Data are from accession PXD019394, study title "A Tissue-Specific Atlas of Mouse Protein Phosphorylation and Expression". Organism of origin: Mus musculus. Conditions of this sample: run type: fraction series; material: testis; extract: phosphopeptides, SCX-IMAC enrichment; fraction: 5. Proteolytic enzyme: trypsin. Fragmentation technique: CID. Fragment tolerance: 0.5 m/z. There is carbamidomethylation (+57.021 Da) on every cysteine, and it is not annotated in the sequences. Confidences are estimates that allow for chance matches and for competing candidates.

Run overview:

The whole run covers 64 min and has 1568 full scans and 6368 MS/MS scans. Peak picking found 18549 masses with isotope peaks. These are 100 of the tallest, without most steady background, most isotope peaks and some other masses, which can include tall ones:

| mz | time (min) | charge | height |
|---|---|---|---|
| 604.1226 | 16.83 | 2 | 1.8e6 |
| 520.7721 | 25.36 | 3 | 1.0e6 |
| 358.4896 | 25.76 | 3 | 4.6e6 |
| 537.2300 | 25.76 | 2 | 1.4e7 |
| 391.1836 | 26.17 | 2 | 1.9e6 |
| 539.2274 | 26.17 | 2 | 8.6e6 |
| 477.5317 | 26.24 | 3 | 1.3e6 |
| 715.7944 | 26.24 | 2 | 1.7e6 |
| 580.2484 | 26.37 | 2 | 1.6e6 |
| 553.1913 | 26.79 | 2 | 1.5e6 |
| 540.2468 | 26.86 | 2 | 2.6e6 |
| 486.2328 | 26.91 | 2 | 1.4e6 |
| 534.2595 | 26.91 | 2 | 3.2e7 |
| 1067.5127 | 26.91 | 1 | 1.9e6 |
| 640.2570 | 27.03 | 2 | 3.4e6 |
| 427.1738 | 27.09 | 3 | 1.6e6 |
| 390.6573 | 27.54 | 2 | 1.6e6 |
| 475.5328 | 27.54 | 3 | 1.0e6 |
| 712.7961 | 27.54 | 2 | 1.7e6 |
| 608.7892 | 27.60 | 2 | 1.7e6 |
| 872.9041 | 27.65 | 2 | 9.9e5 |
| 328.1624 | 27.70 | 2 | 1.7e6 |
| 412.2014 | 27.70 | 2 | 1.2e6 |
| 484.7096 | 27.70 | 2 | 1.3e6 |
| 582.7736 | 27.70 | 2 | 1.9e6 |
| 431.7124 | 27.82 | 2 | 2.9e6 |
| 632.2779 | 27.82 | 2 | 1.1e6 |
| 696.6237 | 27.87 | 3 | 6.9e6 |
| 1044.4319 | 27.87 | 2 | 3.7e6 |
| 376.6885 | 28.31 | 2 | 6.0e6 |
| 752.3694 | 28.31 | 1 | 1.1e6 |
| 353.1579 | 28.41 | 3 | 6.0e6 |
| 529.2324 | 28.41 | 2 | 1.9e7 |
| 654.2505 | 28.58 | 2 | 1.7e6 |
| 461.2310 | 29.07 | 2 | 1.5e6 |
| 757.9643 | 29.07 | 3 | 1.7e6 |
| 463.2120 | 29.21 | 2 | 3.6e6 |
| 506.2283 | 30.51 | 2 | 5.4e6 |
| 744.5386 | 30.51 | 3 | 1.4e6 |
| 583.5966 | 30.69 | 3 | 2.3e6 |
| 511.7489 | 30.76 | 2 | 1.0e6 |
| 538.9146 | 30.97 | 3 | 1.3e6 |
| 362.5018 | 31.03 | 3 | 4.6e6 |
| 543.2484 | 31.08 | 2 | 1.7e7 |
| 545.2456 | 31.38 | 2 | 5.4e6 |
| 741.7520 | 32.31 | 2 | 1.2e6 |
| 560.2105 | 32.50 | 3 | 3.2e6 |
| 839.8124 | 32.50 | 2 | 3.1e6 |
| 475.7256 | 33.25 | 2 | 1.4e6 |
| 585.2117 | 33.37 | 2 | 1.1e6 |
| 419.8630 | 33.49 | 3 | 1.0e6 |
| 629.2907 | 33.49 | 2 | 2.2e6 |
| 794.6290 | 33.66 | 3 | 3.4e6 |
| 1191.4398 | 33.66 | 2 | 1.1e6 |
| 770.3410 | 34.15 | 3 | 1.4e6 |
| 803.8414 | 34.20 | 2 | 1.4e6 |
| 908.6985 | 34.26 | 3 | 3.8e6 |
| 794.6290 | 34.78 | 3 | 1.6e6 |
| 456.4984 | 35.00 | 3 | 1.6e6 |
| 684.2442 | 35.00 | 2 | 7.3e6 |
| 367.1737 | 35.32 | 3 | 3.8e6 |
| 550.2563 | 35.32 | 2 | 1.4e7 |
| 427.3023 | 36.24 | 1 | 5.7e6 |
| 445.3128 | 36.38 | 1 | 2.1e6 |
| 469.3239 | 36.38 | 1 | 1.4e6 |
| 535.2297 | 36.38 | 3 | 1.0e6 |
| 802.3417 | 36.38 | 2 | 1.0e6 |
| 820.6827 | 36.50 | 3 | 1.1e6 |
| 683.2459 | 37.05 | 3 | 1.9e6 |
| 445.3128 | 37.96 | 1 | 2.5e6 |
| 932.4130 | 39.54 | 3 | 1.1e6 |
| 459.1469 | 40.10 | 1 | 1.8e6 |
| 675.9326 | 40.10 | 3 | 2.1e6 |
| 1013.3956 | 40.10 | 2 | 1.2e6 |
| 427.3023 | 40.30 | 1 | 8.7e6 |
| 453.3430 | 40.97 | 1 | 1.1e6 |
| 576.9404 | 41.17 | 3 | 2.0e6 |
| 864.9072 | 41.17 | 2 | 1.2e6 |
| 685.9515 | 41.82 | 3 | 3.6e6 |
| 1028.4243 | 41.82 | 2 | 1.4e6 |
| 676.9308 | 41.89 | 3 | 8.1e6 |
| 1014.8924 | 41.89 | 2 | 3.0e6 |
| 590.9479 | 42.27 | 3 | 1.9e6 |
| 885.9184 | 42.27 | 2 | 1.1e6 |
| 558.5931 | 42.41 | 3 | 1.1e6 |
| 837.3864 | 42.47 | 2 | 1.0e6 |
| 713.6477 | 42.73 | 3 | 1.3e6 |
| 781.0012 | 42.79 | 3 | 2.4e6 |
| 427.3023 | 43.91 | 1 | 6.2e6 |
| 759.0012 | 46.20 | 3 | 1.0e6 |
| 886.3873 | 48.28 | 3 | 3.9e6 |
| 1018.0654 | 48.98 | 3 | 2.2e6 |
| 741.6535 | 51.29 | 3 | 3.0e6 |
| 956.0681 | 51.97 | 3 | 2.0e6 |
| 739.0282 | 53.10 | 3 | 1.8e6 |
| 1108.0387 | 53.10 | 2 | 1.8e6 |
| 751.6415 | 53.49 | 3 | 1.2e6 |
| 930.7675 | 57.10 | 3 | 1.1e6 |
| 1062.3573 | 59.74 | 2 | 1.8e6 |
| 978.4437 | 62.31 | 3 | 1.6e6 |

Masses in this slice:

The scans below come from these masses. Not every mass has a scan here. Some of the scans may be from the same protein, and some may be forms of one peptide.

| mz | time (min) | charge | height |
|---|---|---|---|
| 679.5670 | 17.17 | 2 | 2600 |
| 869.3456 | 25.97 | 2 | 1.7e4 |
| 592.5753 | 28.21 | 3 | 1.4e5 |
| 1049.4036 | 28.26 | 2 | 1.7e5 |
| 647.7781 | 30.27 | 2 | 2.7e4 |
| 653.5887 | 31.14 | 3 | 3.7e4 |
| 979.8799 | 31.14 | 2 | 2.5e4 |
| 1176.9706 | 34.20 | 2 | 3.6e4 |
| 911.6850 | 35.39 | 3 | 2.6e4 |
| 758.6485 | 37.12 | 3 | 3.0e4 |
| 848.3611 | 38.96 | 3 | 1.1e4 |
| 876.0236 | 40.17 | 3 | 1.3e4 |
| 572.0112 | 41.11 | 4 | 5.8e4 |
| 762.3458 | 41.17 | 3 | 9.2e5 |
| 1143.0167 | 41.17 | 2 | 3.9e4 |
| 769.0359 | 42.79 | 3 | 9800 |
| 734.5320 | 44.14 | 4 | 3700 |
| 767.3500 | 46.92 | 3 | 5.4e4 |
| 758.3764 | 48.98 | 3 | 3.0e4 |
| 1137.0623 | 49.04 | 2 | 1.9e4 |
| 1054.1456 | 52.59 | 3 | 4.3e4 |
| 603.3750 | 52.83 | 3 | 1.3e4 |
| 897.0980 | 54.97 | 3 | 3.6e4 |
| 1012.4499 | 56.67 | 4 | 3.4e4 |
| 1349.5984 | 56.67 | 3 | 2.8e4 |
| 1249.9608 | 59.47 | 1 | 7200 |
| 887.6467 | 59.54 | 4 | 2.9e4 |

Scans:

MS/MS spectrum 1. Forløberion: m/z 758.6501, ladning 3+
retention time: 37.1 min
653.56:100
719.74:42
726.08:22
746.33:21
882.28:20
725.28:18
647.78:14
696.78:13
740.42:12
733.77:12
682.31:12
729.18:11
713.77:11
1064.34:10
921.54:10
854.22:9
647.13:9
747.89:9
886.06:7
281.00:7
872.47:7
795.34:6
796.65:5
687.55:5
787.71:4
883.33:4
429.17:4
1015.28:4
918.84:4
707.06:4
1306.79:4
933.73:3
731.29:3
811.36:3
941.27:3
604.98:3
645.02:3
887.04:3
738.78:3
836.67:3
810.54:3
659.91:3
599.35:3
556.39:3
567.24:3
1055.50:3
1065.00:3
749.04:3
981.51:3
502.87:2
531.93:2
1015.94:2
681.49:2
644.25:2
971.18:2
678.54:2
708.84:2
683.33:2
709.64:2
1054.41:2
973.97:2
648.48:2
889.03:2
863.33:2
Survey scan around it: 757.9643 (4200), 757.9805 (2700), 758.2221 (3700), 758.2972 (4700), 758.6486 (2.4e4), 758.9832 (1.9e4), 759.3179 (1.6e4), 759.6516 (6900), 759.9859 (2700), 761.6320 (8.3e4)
Best candidate: RTGSNISGAS[Phospho]S[Phospho]DVSLDEQYK, doubtful, 20%; alternatively RTGS[Phospho]NISGAS[Phospho]SDVSLDEQYK, doubtful, 15%; alternatively RTGS[Phospho]NISGASS[Phospho]DVSLDEQYK, doubtful, 15%; alternatively RTGS[Phospho]NIS[Phospho]GASSDVSLDEQYK, doubtful, 10%; alternatively another sequence or form, tentative, 40%
From: Oxysterol-binding protein 1 (Osbp, Q3B7Z2), if the peptide is right
Fragment matches, taking the likeliest candidate:
726.08: precursor-H3PO4 3+
882.28: y7
696.78: b13 2+
740.42: b14 2+
682.31: y5
1064.34: b19 2+
854.22: b16 2+
647.13: b12 2+
747.89: b15-H3PO4 2+
795.34: y6
883.33: y7 M+1
1015.28: b19-H3PO4 2+
918.84: b17 2+
933.73: b18-H3PO4 2+
567.24: y4
981.51: y8
683.33: y5 M+1

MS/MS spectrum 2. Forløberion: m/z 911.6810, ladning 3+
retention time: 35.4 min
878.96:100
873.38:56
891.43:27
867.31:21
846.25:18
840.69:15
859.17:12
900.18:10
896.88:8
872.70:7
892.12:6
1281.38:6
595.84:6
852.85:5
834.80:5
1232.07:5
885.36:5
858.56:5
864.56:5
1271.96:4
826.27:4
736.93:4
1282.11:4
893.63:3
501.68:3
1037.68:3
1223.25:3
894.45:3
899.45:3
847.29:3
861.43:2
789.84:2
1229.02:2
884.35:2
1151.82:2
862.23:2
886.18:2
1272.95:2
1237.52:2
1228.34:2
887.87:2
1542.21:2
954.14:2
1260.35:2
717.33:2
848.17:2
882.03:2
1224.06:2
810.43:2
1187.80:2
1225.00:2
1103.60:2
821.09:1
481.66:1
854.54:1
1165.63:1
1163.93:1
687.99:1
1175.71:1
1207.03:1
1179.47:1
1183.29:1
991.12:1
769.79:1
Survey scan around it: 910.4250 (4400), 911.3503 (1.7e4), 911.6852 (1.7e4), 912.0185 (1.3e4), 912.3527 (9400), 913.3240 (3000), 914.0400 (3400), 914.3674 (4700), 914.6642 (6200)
Best candidate: not identified

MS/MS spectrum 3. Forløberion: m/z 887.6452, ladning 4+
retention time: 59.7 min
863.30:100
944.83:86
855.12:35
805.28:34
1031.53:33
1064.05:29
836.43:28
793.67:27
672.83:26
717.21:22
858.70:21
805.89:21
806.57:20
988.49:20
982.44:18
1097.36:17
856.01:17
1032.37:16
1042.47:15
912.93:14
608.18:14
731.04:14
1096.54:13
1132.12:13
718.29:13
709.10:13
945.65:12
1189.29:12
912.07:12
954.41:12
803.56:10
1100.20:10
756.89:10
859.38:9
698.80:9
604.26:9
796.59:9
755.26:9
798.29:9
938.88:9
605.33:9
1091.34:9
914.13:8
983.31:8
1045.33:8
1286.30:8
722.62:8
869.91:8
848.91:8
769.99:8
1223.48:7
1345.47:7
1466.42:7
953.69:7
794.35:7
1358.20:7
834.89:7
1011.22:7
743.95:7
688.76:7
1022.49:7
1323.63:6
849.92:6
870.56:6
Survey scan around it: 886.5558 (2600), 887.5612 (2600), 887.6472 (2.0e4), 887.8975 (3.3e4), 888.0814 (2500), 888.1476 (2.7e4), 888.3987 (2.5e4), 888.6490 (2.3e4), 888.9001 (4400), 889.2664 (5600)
Best candidate: LFIDDLPDLEDAEGT[Phospho]DVS[Phospho]VEDQIKETDIPR, leaning, 75%; alternatively LFIDDLPDLEDAEGT[Phospho]DVSVEDQIKET[Phospho]DIPR, doubtful, 10%; alternatively another sequence or form, doubtful, 15%
From: Dynein axonemal assembly factor 1 (Dnaaf1, Q9D2H9)
Fragment matches, taking the likeliest candidate:
863.30: precursor-H3PO4 4+
944.83: y24 3+
855.12: y14 2+
805.28: y13 2+
1031.53: y17 2+
717.21: b6
982.44: y17-H3PO4 2+ or y25 3+
1042.47: b9
731.04: y18 3+
718.29: b6 M+1
1189.29: y20 2+
954.41: y8-NH3 or y16-H3PO4 2+
604.26: b5
1345.47: b23 2+
1022.49: y17-H2O 2+

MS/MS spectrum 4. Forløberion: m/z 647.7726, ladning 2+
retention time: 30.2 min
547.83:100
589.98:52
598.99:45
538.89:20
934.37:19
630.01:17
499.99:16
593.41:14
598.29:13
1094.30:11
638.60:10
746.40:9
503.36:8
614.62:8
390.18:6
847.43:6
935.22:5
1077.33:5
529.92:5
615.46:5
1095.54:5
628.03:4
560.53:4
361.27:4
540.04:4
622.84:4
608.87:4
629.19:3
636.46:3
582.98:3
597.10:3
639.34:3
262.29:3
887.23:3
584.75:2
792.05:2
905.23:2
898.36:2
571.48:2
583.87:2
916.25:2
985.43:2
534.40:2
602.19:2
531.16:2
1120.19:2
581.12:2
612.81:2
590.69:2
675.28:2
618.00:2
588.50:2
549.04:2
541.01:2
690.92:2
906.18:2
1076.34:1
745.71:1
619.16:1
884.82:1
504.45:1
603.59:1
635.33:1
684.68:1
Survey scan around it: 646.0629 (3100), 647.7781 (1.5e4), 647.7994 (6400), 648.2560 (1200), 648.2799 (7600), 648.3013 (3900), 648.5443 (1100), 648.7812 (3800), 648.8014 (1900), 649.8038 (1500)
Best candidate: TVCSTY[Phospho]LQSR, fairly confident, 85%; alternatively another sequence or form, doubtful, 15%
From: Homeodomain-interacting protein kinase 3 (Hipk3, Q9ERH7)
Fragment matches:
547.83: y8 2+
538.89: y8-H2O 2+
934.37: y7
1094.30: y8
638.60: precursor-H2O 2+
746.40: y5
503.36: y4
390.18: y3
847.43: y6
935.22: y7 M+1
361.27: b3
262.29: y2
905.23: b7
906.18: b7 M+1
504.45: y4 M+1

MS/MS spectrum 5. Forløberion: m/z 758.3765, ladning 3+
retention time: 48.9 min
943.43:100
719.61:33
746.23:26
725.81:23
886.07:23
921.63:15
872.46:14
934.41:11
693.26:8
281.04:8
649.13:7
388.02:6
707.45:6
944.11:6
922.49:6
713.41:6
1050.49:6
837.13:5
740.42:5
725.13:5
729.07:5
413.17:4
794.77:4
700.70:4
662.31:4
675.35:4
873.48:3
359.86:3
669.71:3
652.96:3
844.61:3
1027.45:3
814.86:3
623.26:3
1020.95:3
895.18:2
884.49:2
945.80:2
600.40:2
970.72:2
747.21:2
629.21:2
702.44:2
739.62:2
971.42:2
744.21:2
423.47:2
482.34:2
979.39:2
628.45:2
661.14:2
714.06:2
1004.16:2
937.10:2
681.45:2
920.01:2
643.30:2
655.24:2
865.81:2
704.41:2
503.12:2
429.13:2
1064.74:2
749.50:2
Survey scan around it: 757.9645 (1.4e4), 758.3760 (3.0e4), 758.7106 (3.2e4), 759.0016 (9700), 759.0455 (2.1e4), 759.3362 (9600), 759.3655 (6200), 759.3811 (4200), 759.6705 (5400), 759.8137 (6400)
Best candidate: [Acetyl]-MDVPTSSTDSQEVKPIMPIR, fairly confident, 90%
From: Testis-specific gene A8 protein (Tsga8, Q9JJL0)
Fragment matches:
943.43: y17 2+
886.07: y16-H2O 2+
934.41: y17-H2O 2+
388.02: b3
844.61: y15 2+
895.18: y16 2+

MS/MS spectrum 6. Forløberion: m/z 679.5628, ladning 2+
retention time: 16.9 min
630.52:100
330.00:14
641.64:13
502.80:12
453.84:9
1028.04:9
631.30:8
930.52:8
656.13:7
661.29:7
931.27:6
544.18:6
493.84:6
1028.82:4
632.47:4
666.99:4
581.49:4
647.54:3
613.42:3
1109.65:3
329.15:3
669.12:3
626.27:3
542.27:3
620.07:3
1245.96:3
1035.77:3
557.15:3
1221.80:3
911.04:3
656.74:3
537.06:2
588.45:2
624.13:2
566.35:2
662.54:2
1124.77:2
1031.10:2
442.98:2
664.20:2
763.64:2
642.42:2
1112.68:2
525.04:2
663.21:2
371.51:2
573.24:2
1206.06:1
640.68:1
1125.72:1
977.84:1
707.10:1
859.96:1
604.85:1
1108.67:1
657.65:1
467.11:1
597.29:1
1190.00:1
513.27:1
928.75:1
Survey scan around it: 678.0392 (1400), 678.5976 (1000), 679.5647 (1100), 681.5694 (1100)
Best candidate: none found

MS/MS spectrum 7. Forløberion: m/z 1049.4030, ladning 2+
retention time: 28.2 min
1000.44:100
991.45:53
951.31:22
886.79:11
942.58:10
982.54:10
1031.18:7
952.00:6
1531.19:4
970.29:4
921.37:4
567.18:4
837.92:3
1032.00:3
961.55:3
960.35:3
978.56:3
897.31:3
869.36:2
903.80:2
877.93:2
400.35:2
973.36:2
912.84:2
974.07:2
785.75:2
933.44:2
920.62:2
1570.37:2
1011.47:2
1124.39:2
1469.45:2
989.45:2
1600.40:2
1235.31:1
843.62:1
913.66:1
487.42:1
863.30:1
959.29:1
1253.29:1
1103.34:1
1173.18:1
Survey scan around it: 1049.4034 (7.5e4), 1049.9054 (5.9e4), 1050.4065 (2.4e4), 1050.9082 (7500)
Best candidate: SAS[Phospho]SDTSEELNSQDS[Phospho]PKR, leaning, 65%; alternatively SASS[Phospho]DTSEELNSQDS[Phospho]PKR, doubtful, 20%; alternatively SAS[Phospho]SDTSEELNS[Phospho]QDSPKR, doubtful, 5%
From: Na(+)/H(+) exchange regulatory cofactor NHE-RF1 (Nherf1, P70441)
Fragment matches, taking the likeliest candidate:
1000.44: precursor-H3PO4 2+
886.79: y15 2+
970.29: y16 2+
921.37: y16-H3PO4 2+
567.18: y4
837.92: y15-H3PO4 2+
897.31: y7
877.93: y15-H2O 2+
400.35: y3
989.45: b10-H3PO4
1600.40: b15-H3PO4
1103.34: b11-H3PO4

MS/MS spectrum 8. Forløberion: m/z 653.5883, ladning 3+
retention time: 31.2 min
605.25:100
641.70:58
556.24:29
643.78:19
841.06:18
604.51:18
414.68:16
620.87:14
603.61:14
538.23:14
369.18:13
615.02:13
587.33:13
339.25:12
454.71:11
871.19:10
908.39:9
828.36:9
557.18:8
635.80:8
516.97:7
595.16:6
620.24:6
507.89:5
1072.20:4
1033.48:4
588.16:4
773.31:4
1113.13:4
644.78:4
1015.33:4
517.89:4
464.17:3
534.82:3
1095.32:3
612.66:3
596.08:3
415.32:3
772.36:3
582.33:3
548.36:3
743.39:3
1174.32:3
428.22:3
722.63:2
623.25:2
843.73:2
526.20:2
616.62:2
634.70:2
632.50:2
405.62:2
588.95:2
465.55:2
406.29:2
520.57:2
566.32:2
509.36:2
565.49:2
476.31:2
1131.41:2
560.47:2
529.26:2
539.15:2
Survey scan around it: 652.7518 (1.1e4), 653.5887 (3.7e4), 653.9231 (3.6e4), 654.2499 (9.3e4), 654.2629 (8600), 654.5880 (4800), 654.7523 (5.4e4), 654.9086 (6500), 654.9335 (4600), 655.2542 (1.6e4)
Best candidate: HGS[Phospho]LSADDSTPDTS[Phospho]PGVR, doubtful, 25%; alternatively HGSLS[Phospho]ADDSTPDTS[Phospho]PGVR, doubtful, 25%; alternatively HGS[Phospho]LSADDS[Phospho]TPDTSPGVR, doubtful, 15%; alternatively HGSLS[Phospho]ADDS[Phospho]TPDTSPGVR, doubtful, 15%; alternatively another sequence or form, doubtful, 20%
From: C2 calcium-dependent domain-containing protein 4C (C2cd4c, Q5HZI2), if the peptide is right
Fragment matches, taking the likeliest candidate:
605.25: a6
620.87: precursor-H3PO4 3+
615.02: y12-H3PO4 2+
454.71: y8 2+
908.39: y8
595.16: y5
464.17: b5-H3PO4
596.08: y5 M+1
428.22: y4

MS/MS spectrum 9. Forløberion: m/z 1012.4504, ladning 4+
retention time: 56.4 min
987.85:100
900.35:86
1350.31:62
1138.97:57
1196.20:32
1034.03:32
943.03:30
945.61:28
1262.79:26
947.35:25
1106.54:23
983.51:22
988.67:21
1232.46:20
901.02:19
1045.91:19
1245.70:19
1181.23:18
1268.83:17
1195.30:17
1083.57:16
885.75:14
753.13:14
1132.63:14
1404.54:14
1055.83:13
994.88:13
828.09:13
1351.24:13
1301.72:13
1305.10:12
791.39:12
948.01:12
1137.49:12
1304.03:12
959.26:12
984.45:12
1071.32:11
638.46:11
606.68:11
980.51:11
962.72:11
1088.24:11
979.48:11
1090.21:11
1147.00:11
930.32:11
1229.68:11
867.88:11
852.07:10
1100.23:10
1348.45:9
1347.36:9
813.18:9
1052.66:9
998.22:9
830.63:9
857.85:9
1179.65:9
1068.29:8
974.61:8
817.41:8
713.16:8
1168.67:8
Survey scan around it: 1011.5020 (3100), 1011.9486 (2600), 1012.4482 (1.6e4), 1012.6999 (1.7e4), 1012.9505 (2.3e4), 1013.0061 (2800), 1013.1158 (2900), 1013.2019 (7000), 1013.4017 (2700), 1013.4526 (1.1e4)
Best candidate: MDTGEVSDIGSQGAPIVLS[Phospho]DS[Phospho]EEEEMIILEPEKNPK, fairly confident, 90%
From: Exosome complex component RRP45 (Exosc9, Q9JHI7)
Fragment matches:
987.85: precursor-H3PO4 4+
900.35: y22 3+
1350.31: y22 2+
1138.97: y18 2+ or y30 3+
1034.03: y27 3+
1301.72: y21 2+
1304.03: b24 2+
930.32: b9-H2O
1348.45: b14

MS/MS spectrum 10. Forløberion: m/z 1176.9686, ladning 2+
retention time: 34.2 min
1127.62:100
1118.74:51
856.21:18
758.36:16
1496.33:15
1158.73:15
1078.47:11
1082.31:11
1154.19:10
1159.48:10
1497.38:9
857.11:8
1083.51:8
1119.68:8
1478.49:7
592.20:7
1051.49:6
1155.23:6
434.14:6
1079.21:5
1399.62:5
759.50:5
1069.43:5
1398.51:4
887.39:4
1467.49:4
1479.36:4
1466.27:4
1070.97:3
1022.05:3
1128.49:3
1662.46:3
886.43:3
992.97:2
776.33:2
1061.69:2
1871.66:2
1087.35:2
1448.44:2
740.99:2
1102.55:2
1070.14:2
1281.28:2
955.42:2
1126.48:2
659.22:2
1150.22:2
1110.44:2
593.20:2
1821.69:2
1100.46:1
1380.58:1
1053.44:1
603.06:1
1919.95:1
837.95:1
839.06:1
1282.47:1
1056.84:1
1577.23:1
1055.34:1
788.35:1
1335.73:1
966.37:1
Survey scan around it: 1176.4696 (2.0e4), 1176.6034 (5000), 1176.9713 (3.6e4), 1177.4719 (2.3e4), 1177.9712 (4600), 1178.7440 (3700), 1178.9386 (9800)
Best candidate: NHLS[Phospho]PQEGGATPQVPS[Phospho]PCCR with an M+1 precursor, fairly confident, 95%
From: Sentrin-specific protease 3 (Senp3, Q9EP97)
Fragment matches:
1127.62: precursor-H3PO4 2+
856.21: y6
758.36: y6-H3PO4
1496.33: b14
1082.31: y9-H3PO4
1154.19: b11-H2O
1497.38: b14 M+1
857.11: y6 M+1
1478.49: b14-H2O
592.20: y4
1155.23: b11-H2O M+1
434.14: b4-H3PO4
759.50: y6-H3PO4 M+1
1398.51: b14-H3PO4
1479.36: b14-H2O M+1
1662.46: b16-H3PO4
886.43: b7
1448.44: y13-H2O
1281.28: y10
955.42: y7
659.22: b6-H3PO4
593.20: y4 M+1
1919.95: b18-H3PO4
1282.47: y10 M+1
788.35: b7-H3PO4

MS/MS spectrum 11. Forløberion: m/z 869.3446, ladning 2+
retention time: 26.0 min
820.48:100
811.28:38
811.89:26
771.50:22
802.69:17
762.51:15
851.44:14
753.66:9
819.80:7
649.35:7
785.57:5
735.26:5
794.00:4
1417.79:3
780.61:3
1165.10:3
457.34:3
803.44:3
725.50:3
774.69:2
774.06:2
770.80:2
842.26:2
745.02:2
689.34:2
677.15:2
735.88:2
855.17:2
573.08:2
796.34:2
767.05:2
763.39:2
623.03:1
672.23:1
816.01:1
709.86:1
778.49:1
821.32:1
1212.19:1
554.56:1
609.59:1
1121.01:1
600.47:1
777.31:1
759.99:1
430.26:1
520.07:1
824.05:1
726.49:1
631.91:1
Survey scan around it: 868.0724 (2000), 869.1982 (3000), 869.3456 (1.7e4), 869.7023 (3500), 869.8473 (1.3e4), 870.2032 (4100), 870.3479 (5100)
Best candidate: S[Phospho]TGDSQNLGSSS[Phospho]PGRK, tentative, 40%; alternatively ST[Phospho]GDSQNLGSSS[Phospho]PGRK, doubtful, 25%; alternatively S[Phospho]TGDSQNLGSS[Phospho]SPGRK, doubtful, 10%; alternatively S[Phospho]TGDSQNLGS[Phospho]SSPGRK, doubtful, 5%; alternatively another sequence or form, doubtful, 20%
From: Growth arrest-specific protein 7 (Gas7, Q60780), if the peptide is right
Fragment matches, taking the likeliest candidate:
820.48: precursor-H3PO4 2+
649.35: y12 2+
785.57: b8-H3PO4
735.26: y14 2+
457.34: y4
672.23: b7-H3PO4
430.26: b5-H3PO4

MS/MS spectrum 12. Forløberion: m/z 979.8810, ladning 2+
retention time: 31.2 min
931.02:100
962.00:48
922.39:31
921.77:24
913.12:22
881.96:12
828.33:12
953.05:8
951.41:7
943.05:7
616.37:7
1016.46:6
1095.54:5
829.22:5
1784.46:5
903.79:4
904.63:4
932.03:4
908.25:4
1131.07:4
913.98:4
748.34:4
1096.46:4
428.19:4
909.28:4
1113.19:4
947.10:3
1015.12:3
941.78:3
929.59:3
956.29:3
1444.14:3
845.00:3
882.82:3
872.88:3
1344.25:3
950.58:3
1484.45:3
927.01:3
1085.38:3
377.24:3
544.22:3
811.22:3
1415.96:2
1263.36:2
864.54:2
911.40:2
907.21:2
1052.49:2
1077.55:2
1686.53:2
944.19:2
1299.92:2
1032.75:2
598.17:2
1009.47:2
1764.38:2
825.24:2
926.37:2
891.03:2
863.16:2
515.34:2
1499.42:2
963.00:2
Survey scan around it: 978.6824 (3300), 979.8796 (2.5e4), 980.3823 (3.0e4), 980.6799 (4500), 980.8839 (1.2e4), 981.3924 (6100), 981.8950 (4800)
Best candidate: HGS[Phospho]LS[Phospho]ADDSTPDTSPGVR, doubtful, 30%; alternatively HGS[Phospho]LSADDST[Phospho]PDTSPGVR, doubtful, 30%; alternatively HGS[Phospho]LSADDS[Phospho]TPDTSPGVR, doubtful, 15%; alternatively HGSLS[Phospho]ADDST[Phospho]PDTSPGVR, doubtful, 10%; alternatively another sequence or form, doubtful, 15%
From: C2 calcium-dependent domain-containing protein 4C (C2cd4c, Q5HZI2)
Fragment matches, taking the likeliest candidate:
931.02: precursor-H3PO4 2+
828.33: y8
943.05: b8
616.37: y6
1016.46: y10
829.22: y8 M+1
1784.46: b17
1131.07: b10
428.19: y4
1113.19: b10-H2O
845.00: b8-H3PO4
1484.45: y14
377.24: b4-H3PO4
544.22: b5-H3PO4
1686.53: b17-H3PO4
944.19: b8 M+1
598.17: y6-H2O
515.34: y5
1499.42: y15-H3PO4

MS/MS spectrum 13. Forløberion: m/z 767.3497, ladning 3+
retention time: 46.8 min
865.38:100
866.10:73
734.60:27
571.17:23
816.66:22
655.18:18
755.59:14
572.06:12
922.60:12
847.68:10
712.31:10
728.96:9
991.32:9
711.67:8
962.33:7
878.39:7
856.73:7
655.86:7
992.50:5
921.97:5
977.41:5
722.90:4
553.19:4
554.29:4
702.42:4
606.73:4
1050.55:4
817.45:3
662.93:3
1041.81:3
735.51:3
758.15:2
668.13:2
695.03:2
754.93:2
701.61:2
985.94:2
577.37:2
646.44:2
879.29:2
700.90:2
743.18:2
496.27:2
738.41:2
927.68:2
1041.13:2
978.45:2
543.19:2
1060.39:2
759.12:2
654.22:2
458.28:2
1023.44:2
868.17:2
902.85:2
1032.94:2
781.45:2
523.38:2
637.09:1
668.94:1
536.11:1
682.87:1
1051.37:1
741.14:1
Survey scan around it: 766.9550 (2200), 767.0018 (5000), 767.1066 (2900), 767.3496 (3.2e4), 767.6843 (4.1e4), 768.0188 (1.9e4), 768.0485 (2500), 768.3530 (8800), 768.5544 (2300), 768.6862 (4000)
Best candidate: AEEQLPPLLS[Phospho]PPS[Phospho]PSTPHSR, leaning, 80%; alternatively AEEQLPPLLS[Phospho]PPSPST[Phospho]PHSR, doubtful, 10%; alternatively AEEQLPPLLS[Phospho]PPSPS[Phospho]TPHSR, doubtful, 5%
From: Myosin phosphatase Rho-interacting protein (Mprip, P97434)
Fragment matches, taking the likeliest candidate:
865.38: y15 2+
734.60: precursor-H3PO4 3+
571.17: b5
816.66: y14 2+ or y15-H3PO4 2+
655.18: y11 2+
572.06: b5 M+1
991.32: b9
711.67: y12 2+ or b13-H3PO4 2+
878.39: b8
992.50: b9 M+1
921.97: y16 2+
553.19: b5-H2O
1050.55: y18 2+
662.93: y12-H3PO4 2+
985.94: y17 2+
879.29: b8 M+1
496.27: y4

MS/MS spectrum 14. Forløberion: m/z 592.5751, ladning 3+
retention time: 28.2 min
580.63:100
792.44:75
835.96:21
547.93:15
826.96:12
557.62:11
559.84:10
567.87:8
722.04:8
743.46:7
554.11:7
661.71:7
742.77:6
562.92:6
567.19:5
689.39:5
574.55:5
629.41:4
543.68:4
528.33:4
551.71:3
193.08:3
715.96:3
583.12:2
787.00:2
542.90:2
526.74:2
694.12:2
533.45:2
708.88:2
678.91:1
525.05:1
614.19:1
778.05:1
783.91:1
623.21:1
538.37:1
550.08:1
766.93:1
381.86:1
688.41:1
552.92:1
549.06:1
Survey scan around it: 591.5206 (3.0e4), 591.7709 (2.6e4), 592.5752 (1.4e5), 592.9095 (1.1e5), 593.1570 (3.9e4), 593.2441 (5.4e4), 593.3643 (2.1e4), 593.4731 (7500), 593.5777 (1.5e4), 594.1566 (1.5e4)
Best candidate: SKS[Phospho]PPKS[Phospho]PEEEGAVSS, leaning, 70%; alternatively S[Phospho]KSPPKS[Phospho]PEEEGAVSS, doubtful, 20%; alternatively S[Phospho]KS[Phospho]PPKSPEEEGAVSS, doubtful, 10%
From: Serine/arginine-rich splicing factor 2 (Srsf2, Q62093)
Fragment matches, taking the likeliest candidate:
792.44: b14 2+
835.96: b15 2+ or y15-H2O 2+
826.96: b15-H2O 2+
557.62: b15 3+ or y15-H2O 3+
559.84: precursor-H3PO4 3+
743.46: b14-H3PO4 2+
742.77: b13 2+
193.08: y2
787.00: b15-H3PO4 2+

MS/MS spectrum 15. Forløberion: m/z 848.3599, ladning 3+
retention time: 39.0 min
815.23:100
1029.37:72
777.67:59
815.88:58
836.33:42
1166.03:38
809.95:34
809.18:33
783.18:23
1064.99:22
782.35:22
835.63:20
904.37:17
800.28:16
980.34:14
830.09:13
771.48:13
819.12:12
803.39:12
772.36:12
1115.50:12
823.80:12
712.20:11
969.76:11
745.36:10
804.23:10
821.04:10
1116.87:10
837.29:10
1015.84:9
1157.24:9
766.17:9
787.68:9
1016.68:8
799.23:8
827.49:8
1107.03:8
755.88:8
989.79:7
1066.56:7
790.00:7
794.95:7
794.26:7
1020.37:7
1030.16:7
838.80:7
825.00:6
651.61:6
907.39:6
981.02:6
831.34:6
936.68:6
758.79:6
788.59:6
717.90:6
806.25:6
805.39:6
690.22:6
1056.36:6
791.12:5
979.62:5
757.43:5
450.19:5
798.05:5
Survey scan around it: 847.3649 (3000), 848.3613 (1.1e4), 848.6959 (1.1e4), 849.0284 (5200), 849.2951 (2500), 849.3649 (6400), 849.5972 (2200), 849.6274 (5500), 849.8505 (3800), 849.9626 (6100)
Best candidate: LVTTASYS[Phospho]S[Phospho]GDSQAIDSHISTSR, doubtful, 25%; alternatively LVTTASYS[Phospho]SGDS[Phospho]QAIDSHISTSR, doubtful, 15%; alternatively LVTTASYSS[Phospho]GDS[Phospho]QAIDSHISTSR, doubtful, 10%; alternatively LVTTAS[Phospho]YSS[Phospho]GDSQAIDSHISTSR, doubtful, 10%; alternatively another sequence or form, tentative, 40%
From: SUN domain-containing protein 1 (Sun1, Q9D666), if the peptide is right
Fragment matches, taking the likeliest candidate:
1029.37: y18 2+ or b10-H3PO4
777.67: y21 3+
815.88: precursor-H3PO4 3+
1166.03: y21 2+
1064.99: y19 2+
904.37: y16 2+
830.09: b16-H3PO4 2+
1115.50: y20 2+
821.04: y15 2+
1066.56: y20-H3PO4 2+
450.19: y4

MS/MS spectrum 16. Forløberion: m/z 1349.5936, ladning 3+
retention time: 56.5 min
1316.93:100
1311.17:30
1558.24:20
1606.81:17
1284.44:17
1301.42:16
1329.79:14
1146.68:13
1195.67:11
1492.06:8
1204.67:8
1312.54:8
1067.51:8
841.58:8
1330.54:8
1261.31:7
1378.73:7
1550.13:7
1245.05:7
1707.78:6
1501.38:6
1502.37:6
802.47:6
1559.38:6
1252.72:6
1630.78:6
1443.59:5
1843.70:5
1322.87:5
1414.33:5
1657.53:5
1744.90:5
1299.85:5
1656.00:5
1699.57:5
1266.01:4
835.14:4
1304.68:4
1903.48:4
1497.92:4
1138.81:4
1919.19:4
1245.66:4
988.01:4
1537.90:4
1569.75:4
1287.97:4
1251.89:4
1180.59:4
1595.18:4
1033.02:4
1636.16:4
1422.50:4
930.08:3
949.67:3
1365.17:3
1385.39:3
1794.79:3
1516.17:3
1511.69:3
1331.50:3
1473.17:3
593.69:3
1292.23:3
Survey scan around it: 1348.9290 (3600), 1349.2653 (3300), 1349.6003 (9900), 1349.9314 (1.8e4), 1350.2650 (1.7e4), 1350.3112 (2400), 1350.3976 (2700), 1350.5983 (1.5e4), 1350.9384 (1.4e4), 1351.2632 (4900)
Best candidate: MDTGEVSDIGSQGAPIVLS[Phospho]DS[Phospho]EEEEMIILEPEKNPK, fairly confident, 90%
From: Exosome complex component RRP45 (Exosc9, Q9JHI7)
Fragment matches:
1316.93: precursor-H3PO4 3+
1606.81: y28 2+
1301.42: y21 2+ or y22-H3PO4 2+
1146.68: y19-H3PO4 2+
1195.67: y19 2+
1067.51: y9
1330.54: b14-H2O
1550.13: y27 2+
1245.05: y20 2+
1501.38: y27-H3PO4 2+
1252.72: y21-H3PO4 2+
1414.33: y24 2+
835.14: b8
1569.75: y13
1180.59: y10
1365.17: y24-H3PO4 2+

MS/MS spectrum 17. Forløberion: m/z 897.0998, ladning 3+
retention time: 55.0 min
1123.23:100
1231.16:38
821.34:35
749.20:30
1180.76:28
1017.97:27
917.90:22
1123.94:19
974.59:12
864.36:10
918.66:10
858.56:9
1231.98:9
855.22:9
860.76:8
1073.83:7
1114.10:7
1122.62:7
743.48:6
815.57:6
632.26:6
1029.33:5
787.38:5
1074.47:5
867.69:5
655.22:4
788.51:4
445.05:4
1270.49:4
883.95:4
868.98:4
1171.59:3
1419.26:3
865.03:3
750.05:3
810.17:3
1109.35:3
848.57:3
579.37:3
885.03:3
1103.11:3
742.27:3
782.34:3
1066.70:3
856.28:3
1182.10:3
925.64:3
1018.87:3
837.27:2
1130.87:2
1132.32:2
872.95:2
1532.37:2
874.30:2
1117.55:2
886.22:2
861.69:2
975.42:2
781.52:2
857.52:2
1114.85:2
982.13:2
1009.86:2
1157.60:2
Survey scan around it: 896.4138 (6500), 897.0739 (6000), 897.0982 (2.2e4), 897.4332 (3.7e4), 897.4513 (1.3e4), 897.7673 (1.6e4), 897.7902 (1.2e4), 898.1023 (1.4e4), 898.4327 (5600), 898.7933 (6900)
Best candidate: DITDPLSLNTCTDEAHVVLAS[Phospho]PLK, fairly confident, 85%; alternatively another sequence or form, doubtful, 15%
From: 7SK snRNA methylphosphate capping enzyme (Mepce, Q8K3A9)
Fragment matches:
1123.23: y20 2+
1231.16: y22 2+
821.34: y22 3+
749.20: y20 3+
1180.76: y21 2+
1017.97: y18 2+
917.90: y16 2+
974.59: y17 2+
864.36: precursor-H3PO4 3+
855.22: b8
655.22: b6
445.05: b4
868.98: y16-H3PO4 2+
742.27: b7
856.28: b8 M+1
1182.10: y22-H3PO4 2+
925.64: y17-H3PO4 2+

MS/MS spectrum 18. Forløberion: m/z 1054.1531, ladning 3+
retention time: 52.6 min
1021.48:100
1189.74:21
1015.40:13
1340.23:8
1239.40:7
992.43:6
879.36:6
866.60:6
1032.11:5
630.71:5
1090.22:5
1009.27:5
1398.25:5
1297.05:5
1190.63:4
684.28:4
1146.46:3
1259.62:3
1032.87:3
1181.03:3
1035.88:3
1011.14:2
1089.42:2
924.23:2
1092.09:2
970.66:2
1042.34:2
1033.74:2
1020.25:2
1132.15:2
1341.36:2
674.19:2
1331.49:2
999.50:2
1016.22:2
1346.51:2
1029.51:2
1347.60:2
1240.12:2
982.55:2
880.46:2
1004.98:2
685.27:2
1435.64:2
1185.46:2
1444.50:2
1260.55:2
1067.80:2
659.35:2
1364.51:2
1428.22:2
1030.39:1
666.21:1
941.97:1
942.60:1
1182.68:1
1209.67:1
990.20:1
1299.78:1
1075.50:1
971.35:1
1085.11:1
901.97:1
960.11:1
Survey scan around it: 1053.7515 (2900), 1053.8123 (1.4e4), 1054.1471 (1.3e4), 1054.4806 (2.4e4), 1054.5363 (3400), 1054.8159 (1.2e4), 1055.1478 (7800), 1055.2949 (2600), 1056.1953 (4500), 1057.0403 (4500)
Best candidate: S[Phospho]PTDSDVSLDSEDSGLKSPGILGYNICPR with an M+1 precursor, leaning, 75%; alternatively SPT[Phospho]DSDVSLDSEDSGLKSPGILGYNICPR with an M+1 precursor, doubtful, 5%; alternatively SPTDS[Phospho]DVSLDSEDSGLKSPGILGYNICPR with an M+1 precursor, doubtful, 5%
From: Isoform 2 of Synaptopodin (Synpo, Q8CC35-2) (or a close relative)
Fragment matches, taking the likeliest candidate:
1021.48: precursor-H3PO4 3+
1189.74: y22 2+
1340.23: y25 2+
1239.40: y23 2+
992.43: y8
879.36: y7
866.60: y16 2+
1032.11: y19 2+
684.28: b7-H3PO4
1259.62: y11
1089.42: y20 2+
924.23: y17 2+
1092.09: b22-H3PO4 2+
880.46: y7 M+1
685.27: b7-H3PO4 M+1
1260.55: y11 M+1

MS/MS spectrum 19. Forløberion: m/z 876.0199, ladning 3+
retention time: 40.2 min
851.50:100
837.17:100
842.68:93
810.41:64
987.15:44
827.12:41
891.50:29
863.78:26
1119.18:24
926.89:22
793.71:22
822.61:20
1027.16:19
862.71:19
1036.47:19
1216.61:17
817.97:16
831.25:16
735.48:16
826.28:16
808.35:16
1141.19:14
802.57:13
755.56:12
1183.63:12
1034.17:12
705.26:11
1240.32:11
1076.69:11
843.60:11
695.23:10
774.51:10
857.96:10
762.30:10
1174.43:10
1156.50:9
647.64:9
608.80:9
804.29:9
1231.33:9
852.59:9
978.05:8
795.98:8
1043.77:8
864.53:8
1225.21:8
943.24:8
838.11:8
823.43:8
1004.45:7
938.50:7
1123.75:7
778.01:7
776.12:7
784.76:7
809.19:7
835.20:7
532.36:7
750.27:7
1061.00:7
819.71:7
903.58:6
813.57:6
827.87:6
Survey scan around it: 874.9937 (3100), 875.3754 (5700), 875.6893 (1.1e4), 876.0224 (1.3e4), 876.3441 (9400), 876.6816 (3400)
Best candidate: ALEEDLCRQTSS[Phospho]S[Phospho]PEGCGVEIK with an M+1 precursor, doubtful, 35%; alternatively ALEEDLCRQTS[Phospho]SS[Phospho]PEGCGVEIK with an M+1 precursor, doubtful, 20%; alternatively ALEEDLCRQTS[Phospho]S[Phospho]SPEGCGVEIK with an M+1 precursor, doubtful, 5%; alternatively another sequence or form, tentative, 40%
From: DNA repair endonuclease XPF (Ercc4, Q9QZD4), if the peptide is right
Fragment matches, taking the likeliest candidate:
842.68: precursor-H3PO4 3+
810.41: b13-H2O 2+
987.15: b8
891.50: y8
1119.18: b19 2+
1216.61: b10
831.25: b7
1183.63: b20 2+
705.26: y6 or y12 2+
1240.32: b21 2+
762.30: y7
1156.50: y19 2+
608.80: b10 2+
978.05: y16 2+

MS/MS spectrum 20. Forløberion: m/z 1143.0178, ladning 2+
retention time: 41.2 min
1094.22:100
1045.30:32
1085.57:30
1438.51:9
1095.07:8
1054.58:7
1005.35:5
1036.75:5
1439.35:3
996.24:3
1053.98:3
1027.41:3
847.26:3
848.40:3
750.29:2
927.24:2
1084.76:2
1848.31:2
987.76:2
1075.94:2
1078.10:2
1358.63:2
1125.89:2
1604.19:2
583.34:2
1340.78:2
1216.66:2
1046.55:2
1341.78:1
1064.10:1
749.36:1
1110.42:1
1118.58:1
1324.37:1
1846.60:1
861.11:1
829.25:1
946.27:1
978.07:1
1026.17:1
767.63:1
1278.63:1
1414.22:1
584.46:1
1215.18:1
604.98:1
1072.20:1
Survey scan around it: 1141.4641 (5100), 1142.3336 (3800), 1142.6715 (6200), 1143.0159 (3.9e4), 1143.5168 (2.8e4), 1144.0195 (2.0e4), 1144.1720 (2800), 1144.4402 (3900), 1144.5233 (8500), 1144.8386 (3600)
Best candidate: DRS[Phospho]PS[Phospho]PLRGNVVPS[Phospho]PLPTR, fairly confident, 90%
From: Calcium-regulated heat stable protein 1 (Carhsp1, Q9CR86)
Fragment matches:
1094.22: precursor-H3PO4 2+
1045.30: y9
1085.57: y18 2+
1438.51: b12
1005.35: b17 2+
1036.75: y18-H3PO4 2+
1439.35: b12 M+1
1027.41: y9-H2O
847.26: y7
750.29: y6
749.36: y7-H3PO4
1118.58: y11-H3PO4
604.98: b5-H3PO4

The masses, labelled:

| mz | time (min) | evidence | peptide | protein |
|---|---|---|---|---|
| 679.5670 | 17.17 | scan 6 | no label | - |
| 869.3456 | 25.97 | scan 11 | S[Phospho]TGDSQNLGSSS[Phospho]PGRK (only a guess) | Gas7, if the peptide is right |
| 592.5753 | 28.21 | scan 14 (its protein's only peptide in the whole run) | SKS[Phospho]PPKS[Phospho]PEEEGAVSS (site uncertain) | Srsf2 (rests on one peptide) |
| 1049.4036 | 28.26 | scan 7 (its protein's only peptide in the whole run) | SAS[Phospho]SDTSEELNSQDS[Phospho]PKR (site uncertain) | Nherf1 (rests on one peptide) |
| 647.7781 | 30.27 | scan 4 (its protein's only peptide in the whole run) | TVCSTY[Phospho]LQSR | Hipk3 (rests on one peptide) |
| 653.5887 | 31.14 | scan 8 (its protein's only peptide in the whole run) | HGS[Phospho]LSADDSTPDTS[Phospho]PGVR (only a guess) | C2cd4c, if the peptide is right (rests on one peptide) |
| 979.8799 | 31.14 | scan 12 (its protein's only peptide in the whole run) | HGS[Phospho]LS[Phospho]ADDSTPDTSPGVR (site uncertain) | C2cd4c (rests on one peptide) |
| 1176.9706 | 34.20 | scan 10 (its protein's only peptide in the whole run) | NHLS[Phospho]PQEGGATPQVPS[Phospho]PCCR with an M+1 precursor | Senp3 (rests on one peptide) |
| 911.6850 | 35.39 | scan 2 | no label | - |
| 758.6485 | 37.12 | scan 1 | RTGSNISGAS[Phospho]S[Phospho]DVSLDEQYK (only a guess) | Osbp, if the peptide is right |
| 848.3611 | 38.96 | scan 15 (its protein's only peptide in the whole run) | LVTTASYS[Phospho]S[Phospho]GDSQAIDSHISTSR (only a guess) | Sun1, if the peptide is right (rests on one peptide) |
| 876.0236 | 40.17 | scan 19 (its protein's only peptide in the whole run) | ALEEDLCRQTSS[Phospho]S[Phospho]PEGCGVEIK with an M+1 precursor (only a guess) | Ercc4, if the peptide is right (rests on one peptide) |
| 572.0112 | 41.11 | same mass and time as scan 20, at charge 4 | DRS[Phospho]PS[Phospho]PLRGNVVPS[Phospho]PLPTR | Carhsp1 |
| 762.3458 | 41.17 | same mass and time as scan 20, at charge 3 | DRS[Phospho]PS[Phospho]PLRGNVVPS[Phospho]PLPTR | Carhsp1 |
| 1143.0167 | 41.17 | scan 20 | DRS[Phospho]PS[Phospho]PLRGNVVPS[Phospho]PLPTR | Carhsp1 |
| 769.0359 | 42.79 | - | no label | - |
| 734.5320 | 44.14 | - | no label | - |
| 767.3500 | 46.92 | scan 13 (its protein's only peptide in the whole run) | AEEQLPPLLS[Phospho]PPS[Phospho]PSTPHSR (site uncertain) | Mprip (rests on one peptide) |
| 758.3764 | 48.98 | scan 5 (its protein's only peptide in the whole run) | [Acetyl]-MDVPTSSTDSQEVKPIMPIR | Tsga8 (rests on one peptide) |
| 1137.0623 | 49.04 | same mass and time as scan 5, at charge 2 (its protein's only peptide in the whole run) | [Acetyl]-MDVPTSSTDSQEVKPIMPIR | Tsga8 (rests on one peptide) |
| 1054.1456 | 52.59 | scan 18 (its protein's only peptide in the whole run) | S[Phospho]PTDSDVSLDSEDSGLKSPGILGYNICPR with an M+1 precursor (site uncertain) | Synpo (or a close relative) (rests on one peptide) |
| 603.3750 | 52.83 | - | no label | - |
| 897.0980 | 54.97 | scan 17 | DITDPLSLNTCTDEAHVVLAS[Phospho]PLK | Mepce |
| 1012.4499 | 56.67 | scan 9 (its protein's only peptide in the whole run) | MDTGEVSDIGSQGAPIVLS[Phospho]DS[Phospho]EEEEMIILEPEKNPK | Exosc9 (rests on one peptide) |
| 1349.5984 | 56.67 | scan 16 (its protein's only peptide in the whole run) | MDTGEVSDIGSQGAPIVLS[Phospho]DS[Phospho]EEEEMIILEPEKNPK | Exosc9 (rests on one peptide) |
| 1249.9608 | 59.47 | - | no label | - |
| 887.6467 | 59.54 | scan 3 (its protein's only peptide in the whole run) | LFIDDLPDLEDAEGT[Phospho]DVS[Phospho]VEDQIKETDIPR (site uncertain) | Dnaaf1 (rests on one peptide) |